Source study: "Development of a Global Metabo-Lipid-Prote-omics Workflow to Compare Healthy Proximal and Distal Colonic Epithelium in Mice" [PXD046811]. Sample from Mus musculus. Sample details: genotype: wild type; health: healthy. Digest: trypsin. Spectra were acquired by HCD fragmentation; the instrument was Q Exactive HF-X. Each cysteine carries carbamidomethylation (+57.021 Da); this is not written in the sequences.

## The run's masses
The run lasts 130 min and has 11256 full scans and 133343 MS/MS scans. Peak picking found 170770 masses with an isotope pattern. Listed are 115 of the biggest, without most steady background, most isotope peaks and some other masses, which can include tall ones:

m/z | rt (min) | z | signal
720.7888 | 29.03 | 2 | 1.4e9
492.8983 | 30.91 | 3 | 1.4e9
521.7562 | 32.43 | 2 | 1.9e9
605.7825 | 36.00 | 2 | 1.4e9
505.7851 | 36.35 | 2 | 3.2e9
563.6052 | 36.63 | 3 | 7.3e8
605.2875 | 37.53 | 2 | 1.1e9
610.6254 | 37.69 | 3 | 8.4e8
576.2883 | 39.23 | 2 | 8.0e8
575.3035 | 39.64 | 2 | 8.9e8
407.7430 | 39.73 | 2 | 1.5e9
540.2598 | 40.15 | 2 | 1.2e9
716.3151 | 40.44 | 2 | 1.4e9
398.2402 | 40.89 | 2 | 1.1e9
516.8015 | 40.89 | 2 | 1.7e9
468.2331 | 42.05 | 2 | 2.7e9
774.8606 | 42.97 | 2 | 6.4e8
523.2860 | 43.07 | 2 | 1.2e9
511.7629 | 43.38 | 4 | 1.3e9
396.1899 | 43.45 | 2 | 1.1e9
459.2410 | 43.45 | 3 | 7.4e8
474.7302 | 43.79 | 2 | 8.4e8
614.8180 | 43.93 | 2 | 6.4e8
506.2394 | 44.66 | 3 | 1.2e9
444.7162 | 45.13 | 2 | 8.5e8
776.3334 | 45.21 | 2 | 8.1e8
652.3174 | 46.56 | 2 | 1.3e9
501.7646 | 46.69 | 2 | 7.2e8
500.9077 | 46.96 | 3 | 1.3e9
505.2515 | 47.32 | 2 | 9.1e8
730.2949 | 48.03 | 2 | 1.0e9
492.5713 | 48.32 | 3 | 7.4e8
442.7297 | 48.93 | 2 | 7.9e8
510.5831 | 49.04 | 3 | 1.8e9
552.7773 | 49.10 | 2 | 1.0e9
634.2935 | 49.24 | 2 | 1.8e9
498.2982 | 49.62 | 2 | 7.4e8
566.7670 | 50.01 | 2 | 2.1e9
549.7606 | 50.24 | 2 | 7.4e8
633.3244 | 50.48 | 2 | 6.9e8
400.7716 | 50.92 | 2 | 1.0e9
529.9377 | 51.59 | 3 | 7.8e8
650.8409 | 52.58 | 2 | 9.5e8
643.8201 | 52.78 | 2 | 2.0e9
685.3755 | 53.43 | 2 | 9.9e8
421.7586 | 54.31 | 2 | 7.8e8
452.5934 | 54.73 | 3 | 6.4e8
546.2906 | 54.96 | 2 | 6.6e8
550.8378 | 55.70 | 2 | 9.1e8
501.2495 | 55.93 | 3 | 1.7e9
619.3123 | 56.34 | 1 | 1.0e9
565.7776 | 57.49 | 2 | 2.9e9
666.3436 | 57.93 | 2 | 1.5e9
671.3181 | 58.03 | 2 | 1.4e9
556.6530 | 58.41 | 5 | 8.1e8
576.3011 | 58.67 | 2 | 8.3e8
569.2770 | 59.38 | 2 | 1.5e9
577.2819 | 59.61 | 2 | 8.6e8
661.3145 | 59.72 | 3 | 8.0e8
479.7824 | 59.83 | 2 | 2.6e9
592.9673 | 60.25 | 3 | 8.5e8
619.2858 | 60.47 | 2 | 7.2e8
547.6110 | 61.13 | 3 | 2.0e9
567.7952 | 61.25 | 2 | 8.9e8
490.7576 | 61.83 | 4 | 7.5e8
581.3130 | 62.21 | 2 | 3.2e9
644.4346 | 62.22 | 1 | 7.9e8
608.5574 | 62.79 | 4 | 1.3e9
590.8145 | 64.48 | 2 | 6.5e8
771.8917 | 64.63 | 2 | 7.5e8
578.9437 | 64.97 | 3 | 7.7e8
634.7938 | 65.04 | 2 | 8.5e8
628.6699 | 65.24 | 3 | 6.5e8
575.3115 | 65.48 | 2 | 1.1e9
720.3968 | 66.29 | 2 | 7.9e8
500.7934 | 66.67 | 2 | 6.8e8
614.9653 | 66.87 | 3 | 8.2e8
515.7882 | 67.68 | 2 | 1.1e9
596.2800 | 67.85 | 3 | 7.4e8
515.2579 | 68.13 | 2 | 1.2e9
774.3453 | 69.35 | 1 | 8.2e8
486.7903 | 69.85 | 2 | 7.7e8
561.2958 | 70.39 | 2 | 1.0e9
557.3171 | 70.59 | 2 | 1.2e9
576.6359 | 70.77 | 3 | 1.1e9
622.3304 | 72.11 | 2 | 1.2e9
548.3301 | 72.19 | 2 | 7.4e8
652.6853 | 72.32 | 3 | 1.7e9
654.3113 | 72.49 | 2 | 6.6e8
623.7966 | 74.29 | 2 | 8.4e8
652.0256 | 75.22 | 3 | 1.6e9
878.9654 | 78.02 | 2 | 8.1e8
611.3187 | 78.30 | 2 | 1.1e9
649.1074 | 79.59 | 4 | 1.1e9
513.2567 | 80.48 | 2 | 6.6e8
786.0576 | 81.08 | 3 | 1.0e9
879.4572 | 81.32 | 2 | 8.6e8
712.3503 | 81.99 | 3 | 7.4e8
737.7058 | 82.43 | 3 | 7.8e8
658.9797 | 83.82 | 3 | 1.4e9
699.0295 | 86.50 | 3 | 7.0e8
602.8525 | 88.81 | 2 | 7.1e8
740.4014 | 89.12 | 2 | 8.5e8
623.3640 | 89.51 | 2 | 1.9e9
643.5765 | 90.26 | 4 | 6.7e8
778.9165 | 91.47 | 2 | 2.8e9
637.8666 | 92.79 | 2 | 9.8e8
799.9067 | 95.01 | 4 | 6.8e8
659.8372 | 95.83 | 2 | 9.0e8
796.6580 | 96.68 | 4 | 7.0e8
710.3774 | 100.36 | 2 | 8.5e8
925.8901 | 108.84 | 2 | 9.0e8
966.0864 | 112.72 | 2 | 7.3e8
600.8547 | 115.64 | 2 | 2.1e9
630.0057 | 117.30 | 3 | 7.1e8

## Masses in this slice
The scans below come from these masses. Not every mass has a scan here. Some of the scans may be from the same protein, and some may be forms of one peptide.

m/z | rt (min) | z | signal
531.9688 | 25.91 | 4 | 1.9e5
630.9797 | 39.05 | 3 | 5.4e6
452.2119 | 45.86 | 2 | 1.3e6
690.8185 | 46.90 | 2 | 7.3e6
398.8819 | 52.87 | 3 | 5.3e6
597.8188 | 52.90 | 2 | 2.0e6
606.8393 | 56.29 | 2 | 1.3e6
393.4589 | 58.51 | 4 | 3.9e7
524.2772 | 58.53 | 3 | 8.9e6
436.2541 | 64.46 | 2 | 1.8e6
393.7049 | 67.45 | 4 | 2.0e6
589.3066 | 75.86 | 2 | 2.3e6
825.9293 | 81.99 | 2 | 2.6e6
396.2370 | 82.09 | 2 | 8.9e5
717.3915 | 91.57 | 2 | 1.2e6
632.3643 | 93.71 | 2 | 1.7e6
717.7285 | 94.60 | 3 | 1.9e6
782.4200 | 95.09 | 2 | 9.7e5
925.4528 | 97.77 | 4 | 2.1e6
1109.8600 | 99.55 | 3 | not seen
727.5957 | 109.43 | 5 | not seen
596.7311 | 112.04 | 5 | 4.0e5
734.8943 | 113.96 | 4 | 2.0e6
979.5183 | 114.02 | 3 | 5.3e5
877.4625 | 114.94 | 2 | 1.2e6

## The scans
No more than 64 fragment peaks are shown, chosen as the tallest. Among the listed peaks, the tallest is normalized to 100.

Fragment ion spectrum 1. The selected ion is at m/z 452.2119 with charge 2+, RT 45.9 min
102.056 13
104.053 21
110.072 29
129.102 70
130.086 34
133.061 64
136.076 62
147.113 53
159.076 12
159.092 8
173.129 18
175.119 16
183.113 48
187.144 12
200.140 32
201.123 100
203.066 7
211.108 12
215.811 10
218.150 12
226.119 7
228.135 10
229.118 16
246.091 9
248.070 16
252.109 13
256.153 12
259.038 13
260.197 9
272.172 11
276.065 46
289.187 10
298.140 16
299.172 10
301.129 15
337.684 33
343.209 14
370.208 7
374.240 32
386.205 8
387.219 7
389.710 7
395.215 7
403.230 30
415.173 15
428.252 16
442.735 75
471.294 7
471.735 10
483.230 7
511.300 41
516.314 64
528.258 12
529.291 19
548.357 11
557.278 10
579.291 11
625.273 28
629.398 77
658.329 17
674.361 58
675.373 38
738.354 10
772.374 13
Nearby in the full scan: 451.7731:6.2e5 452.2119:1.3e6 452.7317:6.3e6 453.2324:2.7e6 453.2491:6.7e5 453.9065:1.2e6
Proposed peptide: MNEWAPR (good, 90%)
Labelled peaks: 102.056: imm(E) | 104.053: imm(M) | 159.092: imm(W) | 175.119: y1+ | 246.091: b2+ | 272.172: y2+ | 343.209: y3+ | 529.291: y4+ | 658.329: y5+ | 772.374: y6+

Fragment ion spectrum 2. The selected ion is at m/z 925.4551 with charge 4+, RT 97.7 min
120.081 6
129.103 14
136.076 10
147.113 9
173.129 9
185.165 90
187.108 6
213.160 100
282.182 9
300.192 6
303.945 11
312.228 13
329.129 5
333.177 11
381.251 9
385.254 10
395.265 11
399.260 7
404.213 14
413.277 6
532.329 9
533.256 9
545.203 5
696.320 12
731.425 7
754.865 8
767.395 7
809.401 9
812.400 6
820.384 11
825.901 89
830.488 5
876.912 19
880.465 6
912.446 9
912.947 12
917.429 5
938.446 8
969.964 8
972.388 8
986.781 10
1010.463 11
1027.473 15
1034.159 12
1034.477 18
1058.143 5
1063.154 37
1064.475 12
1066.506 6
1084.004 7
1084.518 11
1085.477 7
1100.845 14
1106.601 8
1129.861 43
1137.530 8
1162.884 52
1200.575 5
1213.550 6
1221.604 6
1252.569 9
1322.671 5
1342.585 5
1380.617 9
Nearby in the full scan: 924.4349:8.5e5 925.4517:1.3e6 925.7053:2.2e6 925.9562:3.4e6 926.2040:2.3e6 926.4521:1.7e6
Proposed peptide: VLVSLSAAGRDEGNYLDDALMKQDAQELYEAGEK (firm, 99%)
Labelled peaks: 129.103: y1-H2O+ | 136.076: imm(Y) | 147.113: y1+ | 185.165: a2+ | 187.108: internal VS | 213.160: b2+ | 282.182: internal LVS-H2O | 300.192: internal LVS | 312.228: b3+ | 333.177: y3+ | 381.251: b4-H2O+ | 399.260: b4+ | 404.213: y4+ | 413.277: internal LVSL | 533.256: y5+ | 696.320: y6+ | 754.865: y13++ | 809.401: y7+ | 820.384: y14++ | 912.446: y16++ | 912.947: y16++ isotope | 938.446: y8+ | 969.964: y17++ | 986.781: y26+++ | 1010.463: y27+++ | 1027.473: y18++ | 1063.154: y29+++ | 1066.506: y9+ | 1100.845: y30+++ | 1129.861: y31+++ | 1162.884: y32+++ | 1200.575: y33+++ | 1252.569: y11+ | 1380.617: y12+
Probably co-isolated: SIPACTDFEVAQFPLR [z=2] - 385.254: y3+ | 830.488: y7+ | 1106.601: y9+ | 1322.671: y11+

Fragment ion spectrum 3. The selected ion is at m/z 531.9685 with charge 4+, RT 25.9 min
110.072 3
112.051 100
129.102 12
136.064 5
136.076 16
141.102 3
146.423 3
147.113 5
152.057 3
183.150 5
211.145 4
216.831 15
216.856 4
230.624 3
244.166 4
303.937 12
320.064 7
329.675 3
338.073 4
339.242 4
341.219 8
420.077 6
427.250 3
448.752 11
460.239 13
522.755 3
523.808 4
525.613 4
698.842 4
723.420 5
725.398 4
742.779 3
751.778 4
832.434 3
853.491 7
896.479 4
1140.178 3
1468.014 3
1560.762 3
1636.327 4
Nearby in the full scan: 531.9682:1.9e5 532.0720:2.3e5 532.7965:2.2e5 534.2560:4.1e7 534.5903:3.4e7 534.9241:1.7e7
Proposed peptide: MDNHRDSENSGDSGYPSEK (tentative, 60%)
Labelled peaks: 110.072: imm(H) | 129.102: y1-H2O+ | 136.076: imm(Y) | 147.113: y1+ | 230.624: y4++ | 460.239: y4+ | 742.779: b14-H2O++ | 751.778: b14++

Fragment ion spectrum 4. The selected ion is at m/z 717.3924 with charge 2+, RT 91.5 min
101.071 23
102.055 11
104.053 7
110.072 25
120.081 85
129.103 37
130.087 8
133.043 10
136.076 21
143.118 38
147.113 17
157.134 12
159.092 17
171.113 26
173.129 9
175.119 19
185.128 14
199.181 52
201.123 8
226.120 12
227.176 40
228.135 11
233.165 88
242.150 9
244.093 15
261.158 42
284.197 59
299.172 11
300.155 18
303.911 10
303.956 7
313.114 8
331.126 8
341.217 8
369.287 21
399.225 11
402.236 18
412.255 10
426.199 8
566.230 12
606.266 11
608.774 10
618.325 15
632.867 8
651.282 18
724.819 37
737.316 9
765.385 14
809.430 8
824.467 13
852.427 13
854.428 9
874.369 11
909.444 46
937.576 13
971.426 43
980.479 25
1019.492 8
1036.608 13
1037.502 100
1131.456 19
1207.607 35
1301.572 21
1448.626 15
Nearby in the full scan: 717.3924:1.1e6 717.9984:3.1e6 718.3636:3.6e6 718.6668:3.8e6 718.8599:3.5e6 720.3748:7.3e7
Proposed peptide: LLGIGAGSFSINER (firm, 99%)
Labelled peaks: 102.055: imm(E) | 120.081: imm(F) | 175.119: y1+ | 199.181: a2+ | 227.176: b2+ | 228.135: internal GIG | 242.150: internal IGA | 284.197: b3+ | 299.172: internal GIGA | 341.217: internal LGIG | 618.325: y5+ | 765.385: y6+ | 852.427: y7+ | 909.444: y8+ | 980.479: y9+ | 1019.492: y10-H2O+ | 1037.502: y10+ | 1207.607: y12+

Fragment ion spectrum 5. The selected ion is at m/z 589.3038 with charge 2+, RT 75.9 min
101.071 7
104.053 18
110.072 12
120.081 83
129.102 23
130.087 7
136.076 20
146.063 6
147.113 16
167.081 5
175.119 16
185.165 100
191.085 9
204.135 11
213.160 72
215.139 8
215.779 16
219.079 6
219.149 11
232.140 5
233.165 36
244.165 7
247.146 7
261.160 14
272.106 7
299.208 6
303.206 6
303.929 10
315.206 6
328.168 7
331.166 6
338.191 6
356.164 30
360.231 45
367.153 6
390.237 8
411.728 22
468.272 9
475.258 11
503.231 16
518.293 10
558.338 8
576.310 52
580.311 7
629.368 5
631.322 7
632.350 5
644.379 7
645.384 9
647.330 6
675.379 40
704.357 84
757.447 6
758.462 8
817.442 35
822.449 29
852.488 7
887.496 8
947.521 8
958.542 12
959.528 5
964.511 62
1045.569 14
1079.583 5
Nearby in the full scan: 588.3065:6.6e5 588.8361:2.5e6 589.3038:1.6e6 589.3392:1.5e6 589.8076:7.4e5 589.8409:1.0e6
Proposed peptide: (-17.03)-QMIFVTDKGR (firm, 99%)
Labelled peaks: 101.071: imm(Q) | 104.053: imm(M) | 120.081: imm(F) | 175.119: y1+ | 232.140: y2+ | 328.168: a3+ | 338.191: y6++ | 356.164: b3+ | 360.231: y3+ | 411.728: y7++ | 468.272: y8++ | 475.258: y4+ | 503.231: b4+ | 576.310: y5+ | 675.379: y6+ | 822.449: y7+
Probably co-isolated: LVFLGEQSVGK [z=2] - 147.113: y1+ | 204.135: y2+ | 213.160: b2+ | 303.206: y3+ | 390.237: y4+ | 518.293: y5+ | 704.357: y7+ | 817.442: y8+ | 964.511: y9+

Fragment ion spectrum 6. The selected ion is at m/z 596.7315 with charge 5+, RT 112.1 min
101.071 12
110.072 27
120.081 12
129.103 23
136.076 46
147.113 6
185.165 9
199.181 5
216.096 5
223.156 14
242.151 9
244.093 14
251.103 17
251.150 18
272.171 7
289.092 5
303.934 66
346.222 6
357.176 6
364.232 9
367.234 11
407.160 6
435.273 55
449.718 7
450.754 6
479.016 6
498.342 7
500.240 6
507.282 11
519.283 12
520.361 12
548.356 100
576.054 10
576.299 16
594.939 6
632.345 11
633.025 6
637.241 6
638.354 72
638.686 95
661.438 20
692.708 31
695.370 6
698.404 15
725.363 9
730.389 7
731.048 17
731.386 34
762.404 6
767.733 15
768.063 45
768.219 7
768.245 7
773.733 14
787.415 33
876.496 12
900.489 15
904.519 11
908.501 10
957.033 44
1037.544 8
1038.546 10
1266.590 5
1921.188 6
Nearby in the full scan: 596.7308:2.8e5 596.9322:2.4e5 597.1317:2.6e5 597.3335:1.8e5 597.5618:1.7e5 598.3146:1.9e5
Proposed peptide: HILAILQDYPSLRPPIDHLCELLPR (firm, 99%)
Labelled peaks: 101.071: imm(Q) | 110.072: imm(H) | 136.076: imm(Y) | 216.096: internal QD-CO | 223.156: a2+ | 242.151: internal LQ | 244.093: internal QD | 251.150: b2+ | 272.171: y2+ | 346.222: b3-H2O+ | 357.176: internal LQD | 364.232: b3+ | 435.273: b4+ | 450.754: y7++ | 498.342: y4+ | 519.283: y8++ | 520.361: a5+ | 548.356: b5+ | 638.354: y16+++ | 638.686: y16+++ isotope | 661.438: b6+ | 692.708: y17+++ | 730.389: y12++ | 731.048: y18+++ | 731.386: y18+++ isotope | 773.733: y19+++ | 787.415: y6+ | 900.489: y7+ | 904.519: b8+ | 908.501: y15++ | 957.033: y16++ | 1037.544: y8+ | 1038.546: y17++

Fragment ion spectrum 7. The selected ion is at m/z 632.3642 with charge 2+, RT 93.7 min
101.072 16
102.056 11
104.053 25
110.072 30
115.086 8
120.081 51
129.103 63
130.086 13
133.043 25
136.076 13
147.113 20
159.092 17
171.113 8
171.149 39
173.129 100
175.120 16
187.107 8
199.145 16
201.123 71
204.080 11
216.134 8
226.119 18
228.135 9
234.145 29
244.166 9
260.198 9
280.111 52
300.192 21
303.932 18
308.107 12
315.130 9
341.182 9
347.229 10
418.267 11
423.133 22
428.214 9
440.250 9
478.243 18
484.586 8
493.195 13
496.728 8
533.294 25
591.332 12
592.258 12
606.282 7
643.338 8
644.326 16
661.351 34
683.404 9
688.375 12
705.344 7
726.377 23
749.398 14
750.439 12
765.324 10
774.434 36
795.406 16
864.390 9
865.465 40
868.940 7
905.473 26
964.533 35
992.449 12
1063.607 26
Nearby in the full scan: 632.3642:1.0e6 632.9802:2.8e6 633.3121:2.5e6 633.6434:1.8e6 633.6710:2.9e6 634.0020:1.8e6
Proposed peptide: SIVVDYDVILK (firm, 99%)
Labelled peaks: 129.103: y1-H2O+ | 130.086: y1-NH3+ | 136.076: imm(Y) | 147.113: y1+ | 173.129: a2+ | 201.123: b2+ | 260.198: y2+ | 300.192: b3+ | 493.195: internal VDYD | 750.439: y6+ | 865.465: y7+ | 964.533: y8+ | 1063.607: y9+

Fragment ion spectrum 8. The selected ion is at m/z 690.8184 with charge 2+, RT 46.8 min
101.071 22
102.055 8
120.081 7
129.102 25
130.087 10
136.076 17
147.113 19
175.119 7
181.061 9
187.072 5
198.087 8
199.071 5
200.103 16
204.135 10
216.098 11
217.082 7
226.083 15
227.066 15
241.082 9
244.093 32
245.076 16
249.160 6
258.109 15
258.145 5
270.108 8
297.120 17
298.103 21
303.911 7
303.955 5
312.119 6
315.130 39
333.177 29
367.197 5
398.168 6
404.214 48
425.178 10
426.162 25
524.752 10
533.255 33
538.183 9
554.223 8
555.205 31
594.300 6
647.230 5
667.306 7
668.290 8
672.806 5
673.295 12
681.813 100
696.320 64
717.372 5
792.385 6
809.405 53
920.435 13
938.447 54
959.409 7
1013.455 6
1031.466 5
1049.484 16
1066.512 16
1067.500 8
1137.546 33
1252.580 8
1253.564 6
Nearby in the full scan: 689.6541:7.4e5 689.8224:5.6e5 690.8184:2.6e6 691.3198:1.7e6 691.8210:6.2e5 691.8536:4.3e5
Against scan 2, the neutral mass is about 2318.17 Da lighter. Shared peaks include that scan's y3+, y4+, y5+, y6+, y7+, y8+, y9+ and y11+.
Proposed peptide: QDAQELYEAGEK (firm, 99%)
Labelled peaks: 101.071: a1+ | 102.055: imm(E) | 129.102: y1-H2O+ | 130.087: y1-NH3+ | 136.076: imm(Y) | 147.113: y1+ | 187.072: internal DA | 200.103: internal AQ | 216.098: a2+ | 226.083: b2-H2O+ | 227.066: b2-NH3+ | 244.093: b2+ | 258.109: internal QE | 258.145: y2-H2O+ | 297.120: b3-H2O+ | 298.103: b3-NH3+ | 315.130: b3+ | 333.177: y3+ | 404.214: y4+ | 425.178: b4-H2O+ | 426.162: b4-NH3+ | 524.752: y9-H2O++ | 533.255: y5+ | 554.223: b5-H2O+ | 555.205: b5-NH3+ | 667.306: b6-H2O+ | 668.290: b6-NH3+ | 681.813: parent-H2O++ | 696.320: y6+ | 792.385: y7-NH3+ | 809.405: y7+ | 920.435: y8-H2O+ | 938.447: y8+ | 959.409: b8-H2O+ | 1049.484: y9-NH3+ | 1066.512: y9+ | 1137.546: y10+ | 1252.580: y11+

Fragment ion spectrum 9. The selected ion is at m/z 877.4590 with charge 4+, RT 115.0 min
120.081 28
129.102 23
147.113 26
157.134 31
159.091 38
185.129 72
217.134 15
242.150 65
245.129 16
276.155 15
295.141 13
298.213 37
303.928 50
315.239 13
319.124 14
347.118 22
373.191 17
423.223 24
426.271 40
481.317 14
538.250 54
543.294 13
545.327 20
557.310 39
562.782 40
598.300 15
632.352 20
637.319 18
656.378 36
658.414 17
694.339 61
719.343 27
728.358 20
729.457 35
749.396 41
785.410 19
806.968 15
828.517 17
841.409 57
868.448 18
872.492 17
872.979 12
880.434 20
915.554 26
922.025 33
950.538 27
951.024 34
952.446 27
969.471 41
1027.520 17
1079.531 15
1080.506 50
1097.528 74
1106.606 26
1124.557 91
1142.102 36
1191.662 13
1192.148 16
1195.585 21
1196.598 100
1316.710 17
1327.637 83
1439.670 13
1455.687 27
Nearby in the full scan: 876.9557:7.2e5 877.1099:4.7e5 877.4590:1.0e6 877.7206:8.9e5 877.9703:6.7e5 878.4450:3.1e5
Proposed peptide: SQFRLPFKPTTPVIMVGPGTGVAPFMGFIQER isolated at M+1 (speculative, 35%)
Labelled peaks: 120.081: imm(F) | 562.782: y9++ | 598.300: y10++ | 632.352: b5+ | 749.396: y6+ | 806.968: b14++ | 872.492: b15++ | 880.434: y7+ | 922.025: b16++ | 950.538: b17++ | 1027.520: y8+ | 1106.606: b21++ | 1124.557: y9+ | 1191.662: b23++ | 1195.585: y10+ | 1196.598: y10+ isotope

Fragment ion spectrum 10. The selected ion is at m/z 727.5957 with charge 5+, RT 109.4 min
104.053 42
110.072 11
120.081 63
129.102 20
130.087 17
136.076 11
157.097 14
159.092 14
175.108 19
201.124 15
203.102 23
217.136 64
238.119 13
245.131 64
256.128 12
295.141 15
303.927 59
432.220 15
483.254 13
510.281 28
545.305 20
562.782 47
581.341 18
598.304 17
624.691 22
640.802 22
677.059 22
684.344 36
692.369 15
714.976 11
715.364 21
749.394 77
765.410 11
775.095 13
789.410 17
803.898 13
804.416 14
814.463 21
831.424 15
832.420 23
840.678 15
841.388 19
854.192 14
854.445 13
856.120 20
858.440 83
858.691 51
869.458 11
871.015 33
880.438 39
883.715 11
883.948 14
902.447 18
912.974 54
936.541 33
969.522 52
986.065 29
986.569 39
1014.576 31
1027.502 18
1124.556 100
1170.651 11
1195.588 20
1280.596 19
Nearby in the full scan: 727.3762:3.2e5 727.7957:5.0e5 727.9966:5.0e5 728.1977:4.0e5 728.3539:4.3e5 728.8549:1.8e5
Proposed peptide: KSQFRLPFKPTTPVIMVGPGTGVAPFMGFIQER (good, 90%)
Labelled peaks: 104.053: imm(M) | 120.081: imm(F) | 129.102: internal VG-CO | 157.097: internal VG | 175.108: internal TT-CO | 203.102: internal TT | 217.136: internal IM-CO | 238.119: internal PGT-H2O | 245.131: internal IM | 256.128: internal PGT | 432.220: y3+ | 483.254: internal PGTGVA | 545.305: y4+ | 562.782: y9++ | 598.304: y10++ | 624.691: b16+++ | 692.369: y5+ | 749.394: y6+ | 803.898: y15++ | 814.463: b14++ | 832.420: y16++ | 871.015: b15++ | 880.438: y7+ | 936.541: b16++ | 986.065: b17++ | 986.569: b8-H2O+ | 1014.576: b18++ | 1027.502: y8+ | 1124.556: y9+ | 1170.651: b22++ | 1195.588: y10+

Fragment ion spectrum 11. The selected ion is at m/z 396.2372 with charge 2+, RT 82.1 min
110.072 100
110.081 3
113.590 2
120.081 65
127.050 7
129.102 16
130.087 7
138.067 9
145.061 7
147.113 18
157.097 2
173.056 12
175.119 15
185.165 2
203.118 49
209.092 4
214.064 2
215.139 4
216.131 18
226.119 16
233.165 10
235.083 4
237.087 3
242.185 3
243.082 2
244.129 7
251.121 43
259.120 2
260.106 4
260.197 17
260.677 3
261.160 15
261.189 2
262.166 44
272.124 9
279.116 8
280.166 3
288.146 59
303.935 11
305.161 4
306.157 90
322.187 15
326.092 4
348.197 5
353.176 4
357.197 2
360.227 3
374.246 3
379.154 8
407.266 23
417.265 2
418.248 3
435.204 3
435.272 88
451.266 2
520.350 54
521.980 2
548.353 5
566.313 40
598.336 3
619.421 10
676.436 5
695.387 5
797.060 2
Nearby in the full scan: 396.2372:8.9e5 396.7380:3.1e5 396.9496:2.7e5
Proposed peptide: DGVLFLK (firm, 99%)
Labelled peaks: 120.081: imm(F) | 129.102: y1-H2O+ | 130.087: y1-NH3+ | 145.061: a2+ | 147.113: y1+ | 173.056: b2+ | 242.185: y2-H2O+ | 244.129: a3+ | 260.197: y2+ | 260.677: y4++ | 272.124: b3+ | 360.227: internal VLF | 374.246: internal LFL | 407.266: y3+ | 520.350: y4+ | 619.421: y5+ | 676.436: y6+

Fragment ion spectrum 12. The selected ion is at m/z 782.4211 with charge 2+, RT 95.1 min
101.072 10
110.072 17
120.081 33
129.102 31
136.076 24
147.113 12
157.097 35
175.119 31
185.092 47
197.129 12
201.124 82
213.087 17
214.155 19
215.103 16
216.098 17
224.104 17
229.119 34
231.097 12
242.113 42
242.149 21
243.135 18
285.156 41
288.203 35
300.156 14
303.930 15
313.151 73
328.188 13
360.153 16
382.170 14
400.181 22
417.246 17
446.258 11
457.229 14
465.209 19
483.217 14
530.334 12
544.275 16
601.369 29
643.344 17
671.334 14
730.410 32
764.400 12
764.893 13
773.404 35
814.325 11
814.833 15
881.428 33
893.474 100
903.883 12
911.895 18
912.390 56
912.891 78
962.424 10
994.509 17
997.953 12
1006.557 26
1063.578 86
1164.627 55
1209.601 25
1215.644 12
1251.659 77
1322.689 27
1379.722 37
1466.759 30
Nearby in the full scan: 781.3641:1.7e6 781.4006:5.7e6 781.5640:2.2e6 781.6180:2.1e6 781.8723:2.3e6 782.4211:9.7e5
Proposed peptide: QLISQIGNAMGYIR (good, 90%)
Labelled peaks: 101.072: a1+ | 136.076: imm(Y) | 175.119: y1+ | 214.155: a2+ | 242.149: b2+ | 288.203: y2+ | 881.428: y8+ | 994.509: y9+ | 1209.601: y11+ | 1322.689: y12+

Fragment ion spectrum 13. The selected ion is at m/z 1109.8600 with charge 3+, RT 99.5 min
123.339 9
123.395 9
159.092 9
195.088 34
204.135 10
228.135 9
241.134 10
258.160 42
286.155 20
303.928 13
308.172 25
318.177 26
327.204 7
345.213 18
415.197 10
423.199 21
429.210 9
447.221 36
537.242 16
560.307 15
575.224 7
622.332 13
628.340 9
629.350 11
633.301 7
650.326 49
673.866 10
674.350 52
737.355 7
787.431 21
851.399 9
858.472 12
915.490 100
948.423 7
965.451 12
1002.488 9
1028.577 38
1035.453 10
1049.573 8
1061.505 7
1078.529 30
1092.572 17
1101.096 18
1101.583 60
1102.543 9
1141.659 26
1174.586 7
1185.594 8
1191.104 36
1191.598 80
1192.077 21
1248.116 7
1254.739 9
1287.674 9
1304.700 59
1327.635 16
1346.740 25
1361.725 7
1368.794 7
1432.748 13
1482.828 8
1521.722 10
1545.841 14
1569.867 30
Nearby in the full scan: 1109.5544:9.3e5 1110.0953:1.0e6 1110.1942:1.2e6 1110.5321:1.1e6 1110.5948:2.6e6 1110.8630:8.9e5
Proposed peptide: WVECVCLPGWHGPSCGVPTVVQYSNLPTK (good, 90%)
Labelled peaks: 159.092: imm(W) | 258.160: a2+ | 286.155: b2+ | 327.204: y3-H2O+ | 345.213: y3+ | 415.197: b3+ | 575.224: b4+ | 673.866: y12++ | 1049.573: y9+ | 1191.104: y22++ | 1191.598: y22++ isotope | 1327.635: y24++ | 1346.740: y12+ | 1521.722: y27++
Probably co-isolated: GHLDNISNNLLIGAINIENGK [z=2] - 195.088: b2+ | 204.135: y2+ | 308.172: b3+ | 318.177: y3+ | 423.199: b4+ | 447.221: y4+ | 537.242: b5+ | 560.307: y5+ | 650.326: b6+ | 674.350: y6+ | 737.355: b7+ | 787.431: y7+ | 851.399: b8+ | 858.472: y8+ | 915.490: y9+ | 1028.577: y10+ | 1078.529: b10+ | 1141.659: y11+ | 1254.739: y12+ | 1304.700: b12+ | 1361.725: b13+ | 1368.794: y13+ | 1432.748: b14+ | 1482.828: y14+ | 1545.841: b15+ | 1569.867: y15+

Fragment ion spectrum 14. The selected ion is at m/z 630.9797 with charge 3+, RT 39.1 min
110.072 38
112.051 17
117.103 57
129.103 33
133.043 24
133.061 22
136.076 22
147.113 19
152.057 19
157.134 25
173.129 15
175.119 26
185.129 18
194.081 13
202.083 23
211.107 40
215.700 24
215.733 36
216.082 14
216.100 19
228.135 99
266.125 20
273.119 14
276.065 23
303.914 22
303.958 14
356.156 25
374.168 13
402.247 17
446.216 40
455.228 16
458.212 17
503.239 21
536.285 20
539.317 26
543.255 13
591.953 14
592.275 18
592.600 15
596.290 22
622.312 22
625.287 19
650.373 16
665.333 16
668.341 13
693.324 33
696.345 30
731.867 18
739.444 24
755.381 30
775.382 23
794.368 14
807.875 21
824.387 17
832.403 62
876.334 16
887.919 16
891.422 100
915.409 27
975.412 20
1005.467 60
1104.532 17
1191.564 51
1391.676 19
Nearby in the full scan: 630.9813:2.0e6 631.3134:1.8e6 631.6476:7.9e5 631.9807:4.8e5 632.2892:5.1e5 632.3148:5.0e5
Proposed peptide: VQNSATVSVNPEETCKK (firm, 99%)
Labelled peaks: 129.103: y1-H2O+ | 133.043: imm(C(cam)) | 147.113: y1+ | 202.083: internal NS | 211.107: b2-NH3+ | 228.135: b2+ | 273.119: internal NSA | 374.168: internal NSAT | 446.216: y7++ | 503.239: y8++ | 536.285: y4+ | 596.290: y10++ | 665.333: y5+ | 696.345: y12++ | 731.867: y13++ | 775.382: y14++ | 794.368: y6+ | 832.403: y15++ | 887.919: y16-NH3++ | 891.422: y7+ | 1005.467: y8+ | 1104.532: y9+ | 1191.564: y10+ | 1391.676: y12+

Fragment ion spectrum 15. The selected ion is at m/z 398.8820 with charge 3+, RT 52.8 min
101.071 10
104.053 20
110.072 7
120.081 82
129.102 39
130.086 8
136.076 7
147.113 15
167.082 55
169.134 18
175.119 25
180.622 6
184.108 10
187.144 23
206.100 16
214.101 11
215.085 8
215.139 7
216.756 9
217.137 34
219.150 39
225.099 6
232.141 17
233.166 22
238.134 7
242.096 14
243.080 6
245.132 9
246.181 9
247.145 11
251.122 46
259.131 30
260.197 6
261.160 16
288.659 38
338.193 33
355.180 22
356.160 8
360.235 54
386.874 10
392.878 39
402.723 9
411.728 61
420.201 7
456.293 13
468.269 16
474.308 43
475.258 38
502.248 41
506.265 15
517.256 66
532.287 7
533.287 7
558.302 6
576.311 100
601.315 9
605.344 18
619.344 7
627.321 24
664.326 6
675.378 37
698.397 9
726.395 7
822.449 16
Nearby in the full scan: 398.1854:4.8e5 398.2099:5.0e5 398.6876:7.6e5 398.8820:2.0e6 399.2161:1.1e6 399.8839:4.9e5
Relative to scan 5, this peptide measures about 17.03 Da heavier. Recurring here: scan 5's y3+, y4+, y5+, y6+, y6++, y7+, y7++ and y8++.
Proposed peptide: QMIFVTDKGR (firm, 99%)
Labelled peaks: 101.071: a1+ | 104.053: imm(M) | 120.081: imm(F) | 175.119: y1+ | 180.622: y3++ | 217.137: internal MI-CO | 219.150: internal FV-CO | 232.141: y2+ | 233.166: internal IF-CO | 238.134: y4++ | 242.096: b2-H2O+ | 243.080: b2-NH3+ | 245.132: internal MI | 247.145: internal FV | 261.160: internal IF | 288.659: y5++ | 338.193: y6++ | 355.180: b3-H2O+ | 356.160: b3-NH3+ | 360.235: y3+ | 392.878: parent-H2O+++ | 402.723: y7-H2O++ | 411.728: y7++ | 468.269: y8++ | 475.258: y4+ | 502.248: b4-H2O+ | 558.302: y5-H2O+ | 576.311: y5+ | 601.315: b5-H2O+ | 675.378: y6+ | 822.449: y7+

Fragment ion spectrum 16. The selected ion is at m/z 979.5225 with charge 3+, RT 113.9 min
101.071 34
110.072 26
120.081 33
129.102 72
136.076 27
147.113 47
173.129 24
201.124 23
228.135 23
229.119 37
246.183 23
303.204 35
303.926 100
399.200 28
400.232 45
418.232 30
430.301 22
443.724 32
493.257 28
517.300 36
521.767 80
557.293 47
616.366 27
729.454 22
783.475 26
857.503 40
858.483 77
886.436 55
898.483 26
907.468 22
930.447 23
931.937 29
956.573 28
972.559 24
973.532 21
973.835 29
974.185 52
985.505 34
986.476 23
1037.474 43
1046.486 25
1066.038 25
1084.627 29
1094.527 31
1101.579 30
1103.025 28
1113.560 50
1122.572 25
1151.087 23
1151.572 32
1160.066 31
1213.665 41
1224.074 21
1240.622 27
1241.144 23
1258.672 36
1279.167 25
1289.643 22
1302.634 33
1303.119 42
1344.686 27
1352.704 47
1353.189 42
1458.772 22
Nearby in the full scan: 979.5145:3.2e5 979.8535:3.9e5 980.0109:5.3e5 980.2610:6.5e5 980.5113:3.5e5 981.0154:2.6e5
Proposed peptide: ISQKDIEQSIKSETSGSFEDALLAIVK (tentative, 60%)
Labelled peaks: 101.071: imm(Q) | 120.081: imm(F) | 129.102: y1-H2O+ | 147.113: y1+ | 173.129: a2+ | 201.124: b2+ | 246.183: y2+ | 399.200: b7-NH3++ | 430.301: y4+ | 973.532: parent-H2O+++ | 973.835: parent-NH3+++ | 1240.622: y23++ | 1289.643: b24++

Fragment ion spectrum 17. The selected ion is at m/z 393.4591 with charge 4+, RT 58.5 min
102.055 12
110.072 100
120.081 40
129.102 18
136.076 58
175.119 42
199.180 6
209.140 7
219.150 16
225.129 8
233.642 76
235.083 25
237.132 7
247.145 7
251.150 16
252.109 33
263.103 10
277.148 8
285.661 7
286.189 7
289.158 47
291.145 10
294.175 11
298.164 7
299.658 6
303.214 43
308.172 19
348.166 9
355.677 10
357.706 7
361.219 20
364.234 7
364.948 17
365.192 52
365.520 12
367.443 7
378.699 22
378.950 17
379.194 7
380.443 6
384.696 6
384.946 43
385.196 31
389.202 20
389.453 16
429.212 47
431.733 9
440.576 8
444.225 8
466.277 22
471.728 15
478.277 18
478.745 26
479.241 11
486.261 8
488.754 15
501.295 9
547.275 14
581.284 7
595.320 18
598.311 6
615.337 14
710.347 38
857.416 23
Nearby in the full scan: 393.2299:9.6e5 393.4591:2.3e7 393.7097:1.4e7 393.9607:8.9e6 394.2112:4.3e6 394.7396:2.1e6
Proposed peptide: NHLLHVFDEYKR (firm, 99%)
Labelled peaks: 102.055: imm(E) | 110.072: imm(H) | 120.081: imm(F) | 136.076: imm(Y) | 175.119: y1+ | 219.150: internal VF-CO | 225.129: y3-NH3++ | 233.642: y3++ | 235.083: b2-NH3+ | 247.145: internal VF | 251.150: internal HL | 252.109: b2+ | 263.103: internal FD | 286.189: y2-NH3+ | 289.158: y4-H2O++ | 298.164: y4++ | 299.658: b5-NH3++ | 303.214: y2+ | 308.172: b5++ | 348.166: b3-NH3+ | 355.677: y5++ | 357.706: b6++ | 364.234: internal HLL | 364.948: y11++++ | 365.192: b3+ | 389.202: parent-NH3++++ | 389.453: parent-NH3++++ isotope | 429.212: y6++ | 440.576: y10+++ | 466.277: y3+ | 478.277: b4+ | 478.745: y7++ | 486.261: y11+++ | 488.754: b8++ | 501.295: internal HLLH | 547.275: y8++ | 595.320: y4+ | 598.311: b5-NH3+ | 615.337: b5+ | 710.347: y5+ | 857.416: y6+

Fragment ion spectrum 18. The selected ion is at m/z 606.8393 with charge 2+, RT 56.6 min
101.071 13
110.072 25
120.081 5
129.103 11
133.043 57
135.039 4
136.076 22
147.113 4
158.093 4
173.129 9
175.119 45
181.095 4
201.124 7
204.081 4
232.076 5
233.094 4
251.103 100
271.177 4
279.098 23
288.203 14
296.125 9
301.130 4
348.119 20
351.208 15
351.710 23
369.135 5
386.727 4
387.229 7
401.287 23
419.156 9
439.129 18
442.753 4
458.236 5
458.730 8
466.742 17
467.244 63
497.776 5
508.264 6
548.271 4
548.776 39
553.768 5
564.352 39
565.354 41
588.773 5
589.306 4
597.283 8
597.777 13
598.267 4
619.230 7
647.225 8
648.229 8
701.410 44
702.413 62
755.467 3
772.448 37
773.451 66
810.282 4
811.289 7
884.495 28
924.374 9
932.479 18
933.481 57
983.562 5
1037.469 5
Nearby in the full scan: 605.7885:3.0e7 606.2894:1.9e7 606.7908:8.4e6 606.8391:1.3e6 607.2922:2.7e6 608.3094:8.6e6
Proposed peptide: SLQPAVQIGSGR (tentative, 50%)
Labelled peaks: 101.071: imm(Q) | 158.093: y1-NH3+ | 173.129: a2+ | 175.119: y1+ | 201.124: b2+ | 442.753: y9++ | 497.776: y10-H2O++ | 884.495: y9+

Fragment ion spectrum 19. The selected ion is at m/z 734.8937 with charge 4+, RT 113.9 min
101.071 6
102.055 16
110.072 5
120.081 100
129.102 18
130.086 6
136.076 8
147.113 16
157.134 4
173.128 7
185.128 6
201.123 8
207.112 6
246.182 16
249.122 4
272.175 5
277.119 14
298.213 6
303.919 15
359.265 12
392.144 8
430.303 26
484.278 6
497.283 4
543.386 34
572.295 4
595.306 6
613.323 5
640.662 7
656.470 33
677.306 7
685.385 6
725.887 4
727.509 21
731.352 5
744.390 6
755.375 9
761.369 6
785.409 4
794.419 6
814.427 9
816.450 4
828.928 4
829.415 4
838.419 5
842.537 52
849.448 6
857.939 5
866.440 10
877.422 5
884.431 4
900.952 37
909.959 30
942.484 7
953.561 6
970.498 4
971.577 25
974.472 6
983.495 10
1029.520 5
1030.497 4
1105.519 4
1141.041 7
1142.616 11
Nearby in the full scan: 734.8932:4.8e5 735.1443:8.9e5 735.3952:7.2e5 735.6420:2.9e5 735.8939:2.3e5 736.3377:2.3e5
Proposed peptide: ISQKDIEQSIKSETSGSFEDALLAIVK (firm, 99%)
Labelled peaks: 101.071: imm(Q) | 102.055: imm(E) | 120.081: imm(F) | 129.102: y1-H2O+ | 130.086: y1-NH3+ | 147.113: y1+ | 157.134: internal AL-CO | 173.128: a2+ | 185.128: internal AL | 201.123: b2+ | 246.182: y2+ | 249.122: internal FE-CO | 277.119: internal FE | 298.213: internal ALL | 359.265: y3+ | 392.144: internal FED | 430.303: y4+ | 543.386: y5+ | 572.295: b5+ | 656.470: y6+ | 685.385: b6+ | 725.887: y14++ | 727.509: y7+ | 785.409: b14-H2O++ | 794.419: b14++ | 814.427: b7+ | 828.928: b15-H2O++ | 829.415: b15-NH3++ | 842.537: y8+ | 857.939: b16-NH3++ | 866.440: b16++ | 900.952: b17-H2O++ | 909.959: b17++ | 942.484: b8+ | 953.561: y9-H2O+ | 971.577: y9+ | 974.472: b18-H2O++ | 983.495: b18++ | 1029.520: b9+ | 1105.519: b20++ | 1141.041: b21++ | 1142.616: b10+

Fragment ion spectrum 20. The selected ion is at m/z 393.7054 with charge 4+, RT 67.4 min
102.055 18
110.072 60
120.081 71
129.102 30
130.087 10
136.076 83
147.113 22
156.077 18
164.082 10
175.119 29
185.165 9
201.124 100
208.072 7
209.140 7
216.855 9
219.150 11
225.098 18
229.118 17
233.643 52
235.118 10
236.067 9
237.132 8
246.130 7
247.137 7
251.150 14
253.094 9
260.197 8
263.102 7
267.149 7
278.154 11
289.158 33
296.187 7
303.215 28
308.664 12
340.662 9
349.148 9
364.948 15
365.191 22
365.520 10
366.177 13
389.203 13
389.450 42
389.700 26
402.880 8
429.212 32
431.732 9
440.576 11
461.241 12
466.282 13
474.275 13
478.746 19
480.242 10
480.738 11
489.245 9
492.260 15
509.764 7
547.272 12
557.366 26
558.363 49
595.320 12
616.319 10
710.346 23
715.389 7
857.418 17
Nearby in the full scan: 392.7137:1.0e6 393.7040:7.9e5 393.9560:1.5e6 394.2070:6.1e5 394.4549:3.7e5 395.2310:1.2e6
Compared with scan 17, the neutral mass is about 0.99 Da heavier. Shared peaks include scan 17's y4+, y5+, y6+, y6++, y7++, y8++, y10+++ and y11++++. Shifted by that mass, divided by the ion's charge: scan 17's b2+ to 253.094, b3+ to 366.177, b5+ to 616.319, b5++ to 308.664, b8++ to 489.245.
Proposed peptide: N(+0.98)HLLHVFDEYKR (firm, 98%)
Labelled peaks: 102.055: imm(E) | 110.072: imm(H) | 120.081: imm(F) | 136.076: imm(Y) | 175.119: y1+ | 225.098: a2+ | 233.643: y3++ | 236.067: b2-NH3+ | 251.150: internal HL | 253.094: b2+ | 263.102: internal FD | 289.158: y4-H2O++ | 303.215: y2+ | 308.664: b5++ | 349.148: b3-NH3+ | 364.948: y11++++ | 366.177: b3+ | 389.203: parent-H2O++++ | 389.450: parent-NH3++++ | 389.700: parent-NH3++++ isotope | 402.880: y9+++ | 429.212: y6++ | 431.732: b7++ | 440.576: y10+++ | 466.282: y3+ | 478.746: y7++ | 480.242: b8-H2O++ | 489.245: b8++ | 547.272: y8++ | 595.320: y4+ | 616.319: b5+ | 710.346: y5+ | 715.389: b6+ | 857.418: y6+

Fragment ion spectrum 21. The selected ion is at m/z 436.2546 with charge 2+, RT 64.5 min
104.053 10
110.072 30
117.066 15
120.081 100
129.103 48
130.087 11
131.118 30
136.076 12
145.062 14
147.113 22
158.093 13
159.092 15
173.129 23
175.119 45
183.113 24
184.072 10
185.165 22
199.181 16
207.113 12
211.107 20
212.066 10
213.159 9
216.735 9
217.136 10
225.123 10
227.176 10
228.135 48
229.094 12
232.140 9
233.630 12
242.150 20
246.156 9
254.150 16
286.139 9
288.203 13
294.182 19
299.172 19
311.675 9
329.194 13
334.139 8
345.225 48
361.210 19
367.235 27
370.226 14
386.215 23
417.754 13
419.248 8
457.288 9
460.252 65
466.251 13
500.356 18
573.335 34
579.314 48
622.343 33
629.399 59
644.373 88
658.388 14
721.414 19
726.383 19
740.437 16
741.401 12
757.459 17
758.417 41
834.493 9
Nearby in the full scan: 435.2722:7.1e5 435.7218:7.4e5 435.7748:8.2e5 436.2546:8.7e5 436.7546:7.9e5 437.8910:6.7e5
Proposed peptide: LNALDLGR (firm, 99%)
Labelled peaks: 158.093: y1-NH3+ | 175.119: y1+ | 211.107: b2-NH3+ | 228.135: b2+ | 232.140: y2+ | 286.139: internal DLG | 299.172: b3+ | 345.225: y3+ | 460.252: y4+ | 573.335: y5+ | 644.373: y6+ | 758.417: y7+

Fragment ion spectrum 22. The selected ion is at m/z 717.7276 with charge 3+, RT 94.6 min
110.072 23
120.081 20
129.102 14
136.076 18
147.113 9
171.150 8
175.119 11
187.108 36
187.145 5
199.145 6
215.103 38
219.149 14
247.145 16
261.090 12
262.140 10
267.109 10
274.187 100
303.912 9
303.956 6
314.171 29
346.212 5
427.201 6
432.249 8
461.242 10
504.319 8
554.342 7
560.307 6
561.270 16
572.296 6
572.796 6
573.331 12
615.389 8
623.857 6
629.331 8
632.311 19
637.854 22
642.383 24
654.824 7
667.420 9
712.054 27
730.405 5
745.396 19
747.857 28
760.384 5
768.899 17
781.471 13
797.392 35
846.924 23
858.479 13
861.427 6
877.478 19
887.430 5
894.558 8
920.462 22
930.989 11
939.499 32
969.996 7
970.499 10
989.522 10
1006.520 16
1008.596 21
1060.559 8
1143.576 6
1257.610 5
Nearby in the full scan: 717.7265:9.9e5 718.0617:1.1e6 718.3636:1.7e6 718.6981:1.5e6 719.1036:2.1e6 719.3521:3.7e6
Proposed peptide: RVINAININHEFDLLDVR (firm, 99%)
Labelled peaks: 110.072: imm(H) | 120.081: b2-NH3++ | 175.119: y1+ | 267.109: internal HE | 274.187: y2+ | 554.342: b5+ | 572.296: y9++ | 572.796: y9++ isotope | 573.331: b10++ | 615.389: y5+ | 629.331: b11-NH3++ | 637.854: b11++ | 667.420: b6+ | 712.054: parent-NH3+++ | 730.405: y6+ | 760.384: b13-NH3++ | 768.899: b13++ | 781.471: b7+ | 877.478: y7+ | 894.558: b8+ | 930.989: b16-NH3++ | 939.499: b16++ | 989.522: y17-NH3++ | 1006.520: y8+ | 1008.596: b9+ | 1143.576: y9+ | 1257.610: y10+
Probably co-isolated: DVVFVVGEGEDHDIPIGIDK [z=3] - 147.113: y1+ | 215.103: b2+ | 262.140: y2+ | 314.171: b3+ | 432.249: y4+ | 461.242: b4+ | 560.307: b5+ | 642.383: y6+

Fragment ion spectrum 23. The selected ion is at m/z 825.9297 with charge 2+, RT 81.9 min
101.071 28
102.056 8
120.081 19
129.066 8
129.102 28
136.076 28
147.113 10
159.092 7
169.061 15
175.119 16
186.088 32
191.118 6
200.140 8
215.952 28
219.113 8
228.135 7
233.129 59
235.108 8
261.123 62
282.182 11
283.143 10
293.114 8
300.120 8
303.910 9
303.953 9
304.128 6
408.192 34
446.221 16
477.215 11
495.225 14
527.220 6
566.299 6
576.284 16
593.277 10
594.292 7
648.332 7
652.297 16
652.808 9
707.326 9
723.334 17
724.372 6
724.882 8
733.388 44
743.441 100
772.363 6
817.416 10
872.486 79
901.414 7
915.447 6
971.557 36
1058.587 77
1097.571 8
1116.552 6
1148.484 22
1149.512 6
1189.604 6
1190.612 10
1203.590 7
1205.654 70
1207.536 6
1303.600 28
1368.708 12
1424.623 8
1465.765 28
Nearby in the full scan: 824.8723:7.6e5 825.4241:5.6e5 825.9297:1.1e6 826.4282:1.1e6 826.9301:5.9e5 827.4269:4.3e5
Proposed peptide: GQPYFSVEPTTGVIR (firm, 99%)
Labelled peaks: 101.071: imm(Q) | 102.056: imm(E) | 120.081: imm(F) | 136.076: imm(Y) | 169.061: b2-NH3+ | 175.119: y1+ | 186.088: b2+ | 233.129: internal PY-CO | 235.108: internal FS | 261.123: internal PY | 283.143: b3+ | 408.192: internal PYF | 495.225: internal PYFS | 593.277: b5+ | 594.292: internal PYFSV | 723.334: internal PYFSVE | 724.882: y13-NH3++ | 733.388: y13++ | 743.441: y7+ | 817.416: parent-NH3++ | 872.486: y8+ | 971.557: y9+ | 1058.587: y10+ | 1205.654: y11+ | 1368.708: y12+ | 1465.765: y13+

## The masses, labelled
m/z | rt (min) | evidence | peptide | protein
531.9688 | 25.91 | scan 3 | MDNHRDSENSGDSGYPSEK (uncertain) | Eef2k, if the peptide is right
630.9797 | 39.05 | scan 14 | VQNSATVSVNPEETCKK | Muc17
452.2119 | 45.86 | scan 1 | MNEWAPR | Prkrip1
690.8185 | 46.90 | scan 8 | QDAQELYEAGEK | Anxa4
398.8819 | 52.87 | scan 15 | QMIFVTDKGR | Zg16
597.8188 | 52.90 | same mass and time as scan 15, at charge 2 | QMIFVTDKGR | Zg16
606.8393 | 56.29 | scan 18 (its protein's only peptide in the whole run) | SLQPAVQIGSGR (only a guess) | Mgat4a, if the peptide is right (rests on one peptide)
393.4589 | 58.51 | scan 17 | NHLLHVFDEYKR | Anxa4
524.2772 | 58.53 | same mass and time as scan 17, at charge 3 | NHLLHVFDEYKR | Anxa4
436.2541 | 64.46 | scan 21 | LNALDLGR | Eef2k
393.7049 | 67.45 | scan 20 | N(+0.98)HLLHVFDEYKR | Anxa4
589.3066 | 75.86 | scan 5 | (-17.03)-QMIFVTDKGR | Zg16
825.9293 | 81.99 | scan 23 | GQPYFSVEPTTGVIR | Cdh19
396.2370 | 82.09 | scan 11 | DGVLFLK | Mgat3
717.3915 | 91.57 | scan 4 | LLGIGAGSFSINER | Cdh19
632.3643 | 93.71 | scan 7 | SIVVDYDVILK | Muc17
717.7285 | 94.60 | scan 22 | RVINAININHEFDLLDVR | Mgat3
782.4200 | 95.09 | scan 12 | QLISQIGNAMGYIR | Washc4
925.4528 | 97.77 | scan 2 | VLVSLSAAGRDEGNYLDDALMKQDAQELYEAGEK | Anxa4
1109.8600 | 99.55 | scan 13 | WVECVCLPGWHGPSCGVPTVVQYSNLPTK | Mgat3
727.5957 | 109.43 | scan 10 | KSQFRLPFKPTTPVIMVGPGTGVAPFMGFIQER | Por
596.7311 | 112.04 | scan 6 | HILAILQDYPSLRPPIDHLCELLPR | Por
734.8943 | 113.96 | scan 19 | ISQKDIEQSIKSETSGSFEDALLAIVK | Anxa4
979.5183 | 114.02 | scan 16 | ISQKDIEQSIKSETSGSFEDALLAIVK (uncertain) | Anxa4, if the peptide is right
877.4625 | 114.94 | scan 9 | SQFRLPFKPTTPVIMVGPGTGVAPFMGFIQER isolated at M+1 (only a guess) | Por, if the peptide is right

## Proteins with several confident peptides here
- Scans 2, 8, 17, 19 and 20: 4 peptides of Annexin A4 (Anxa4, P97429). These scans cover residues 151-184 and 203-241 of its 319 residues. Scan 16 may belong here too.
- Scans 4 and 23: 2 peptides of Cadherin 19, type 2 (Cdh19, E9Q3A7). These scans cover residues 80-93 and 191-205 of its 770 residues.
- Scans 6 and 10: 2 peptides of NADPH--cytochrome P450 reductase (Por, P37040). These scans cover residues 426-450 and 515-547 of its 678 residues. Scan 9 may belong here too.
- Scans 7 and 14: 2 peptides of Mucin 17, cell surface associated (Muc17, E9PWP7). These scans cover residues 4247-4257 and 4307-4323 of its 4499 residues.
- Scans 11, 13 and 22: 3 peptides of Beta-1,4-mannosyl-glycoprotein 4-beta-N-acetylglucosaminyltransferase (Mgat3, Q10470). These scans cover residues 172-200, 211-228 and 329-335 of its 538 residues.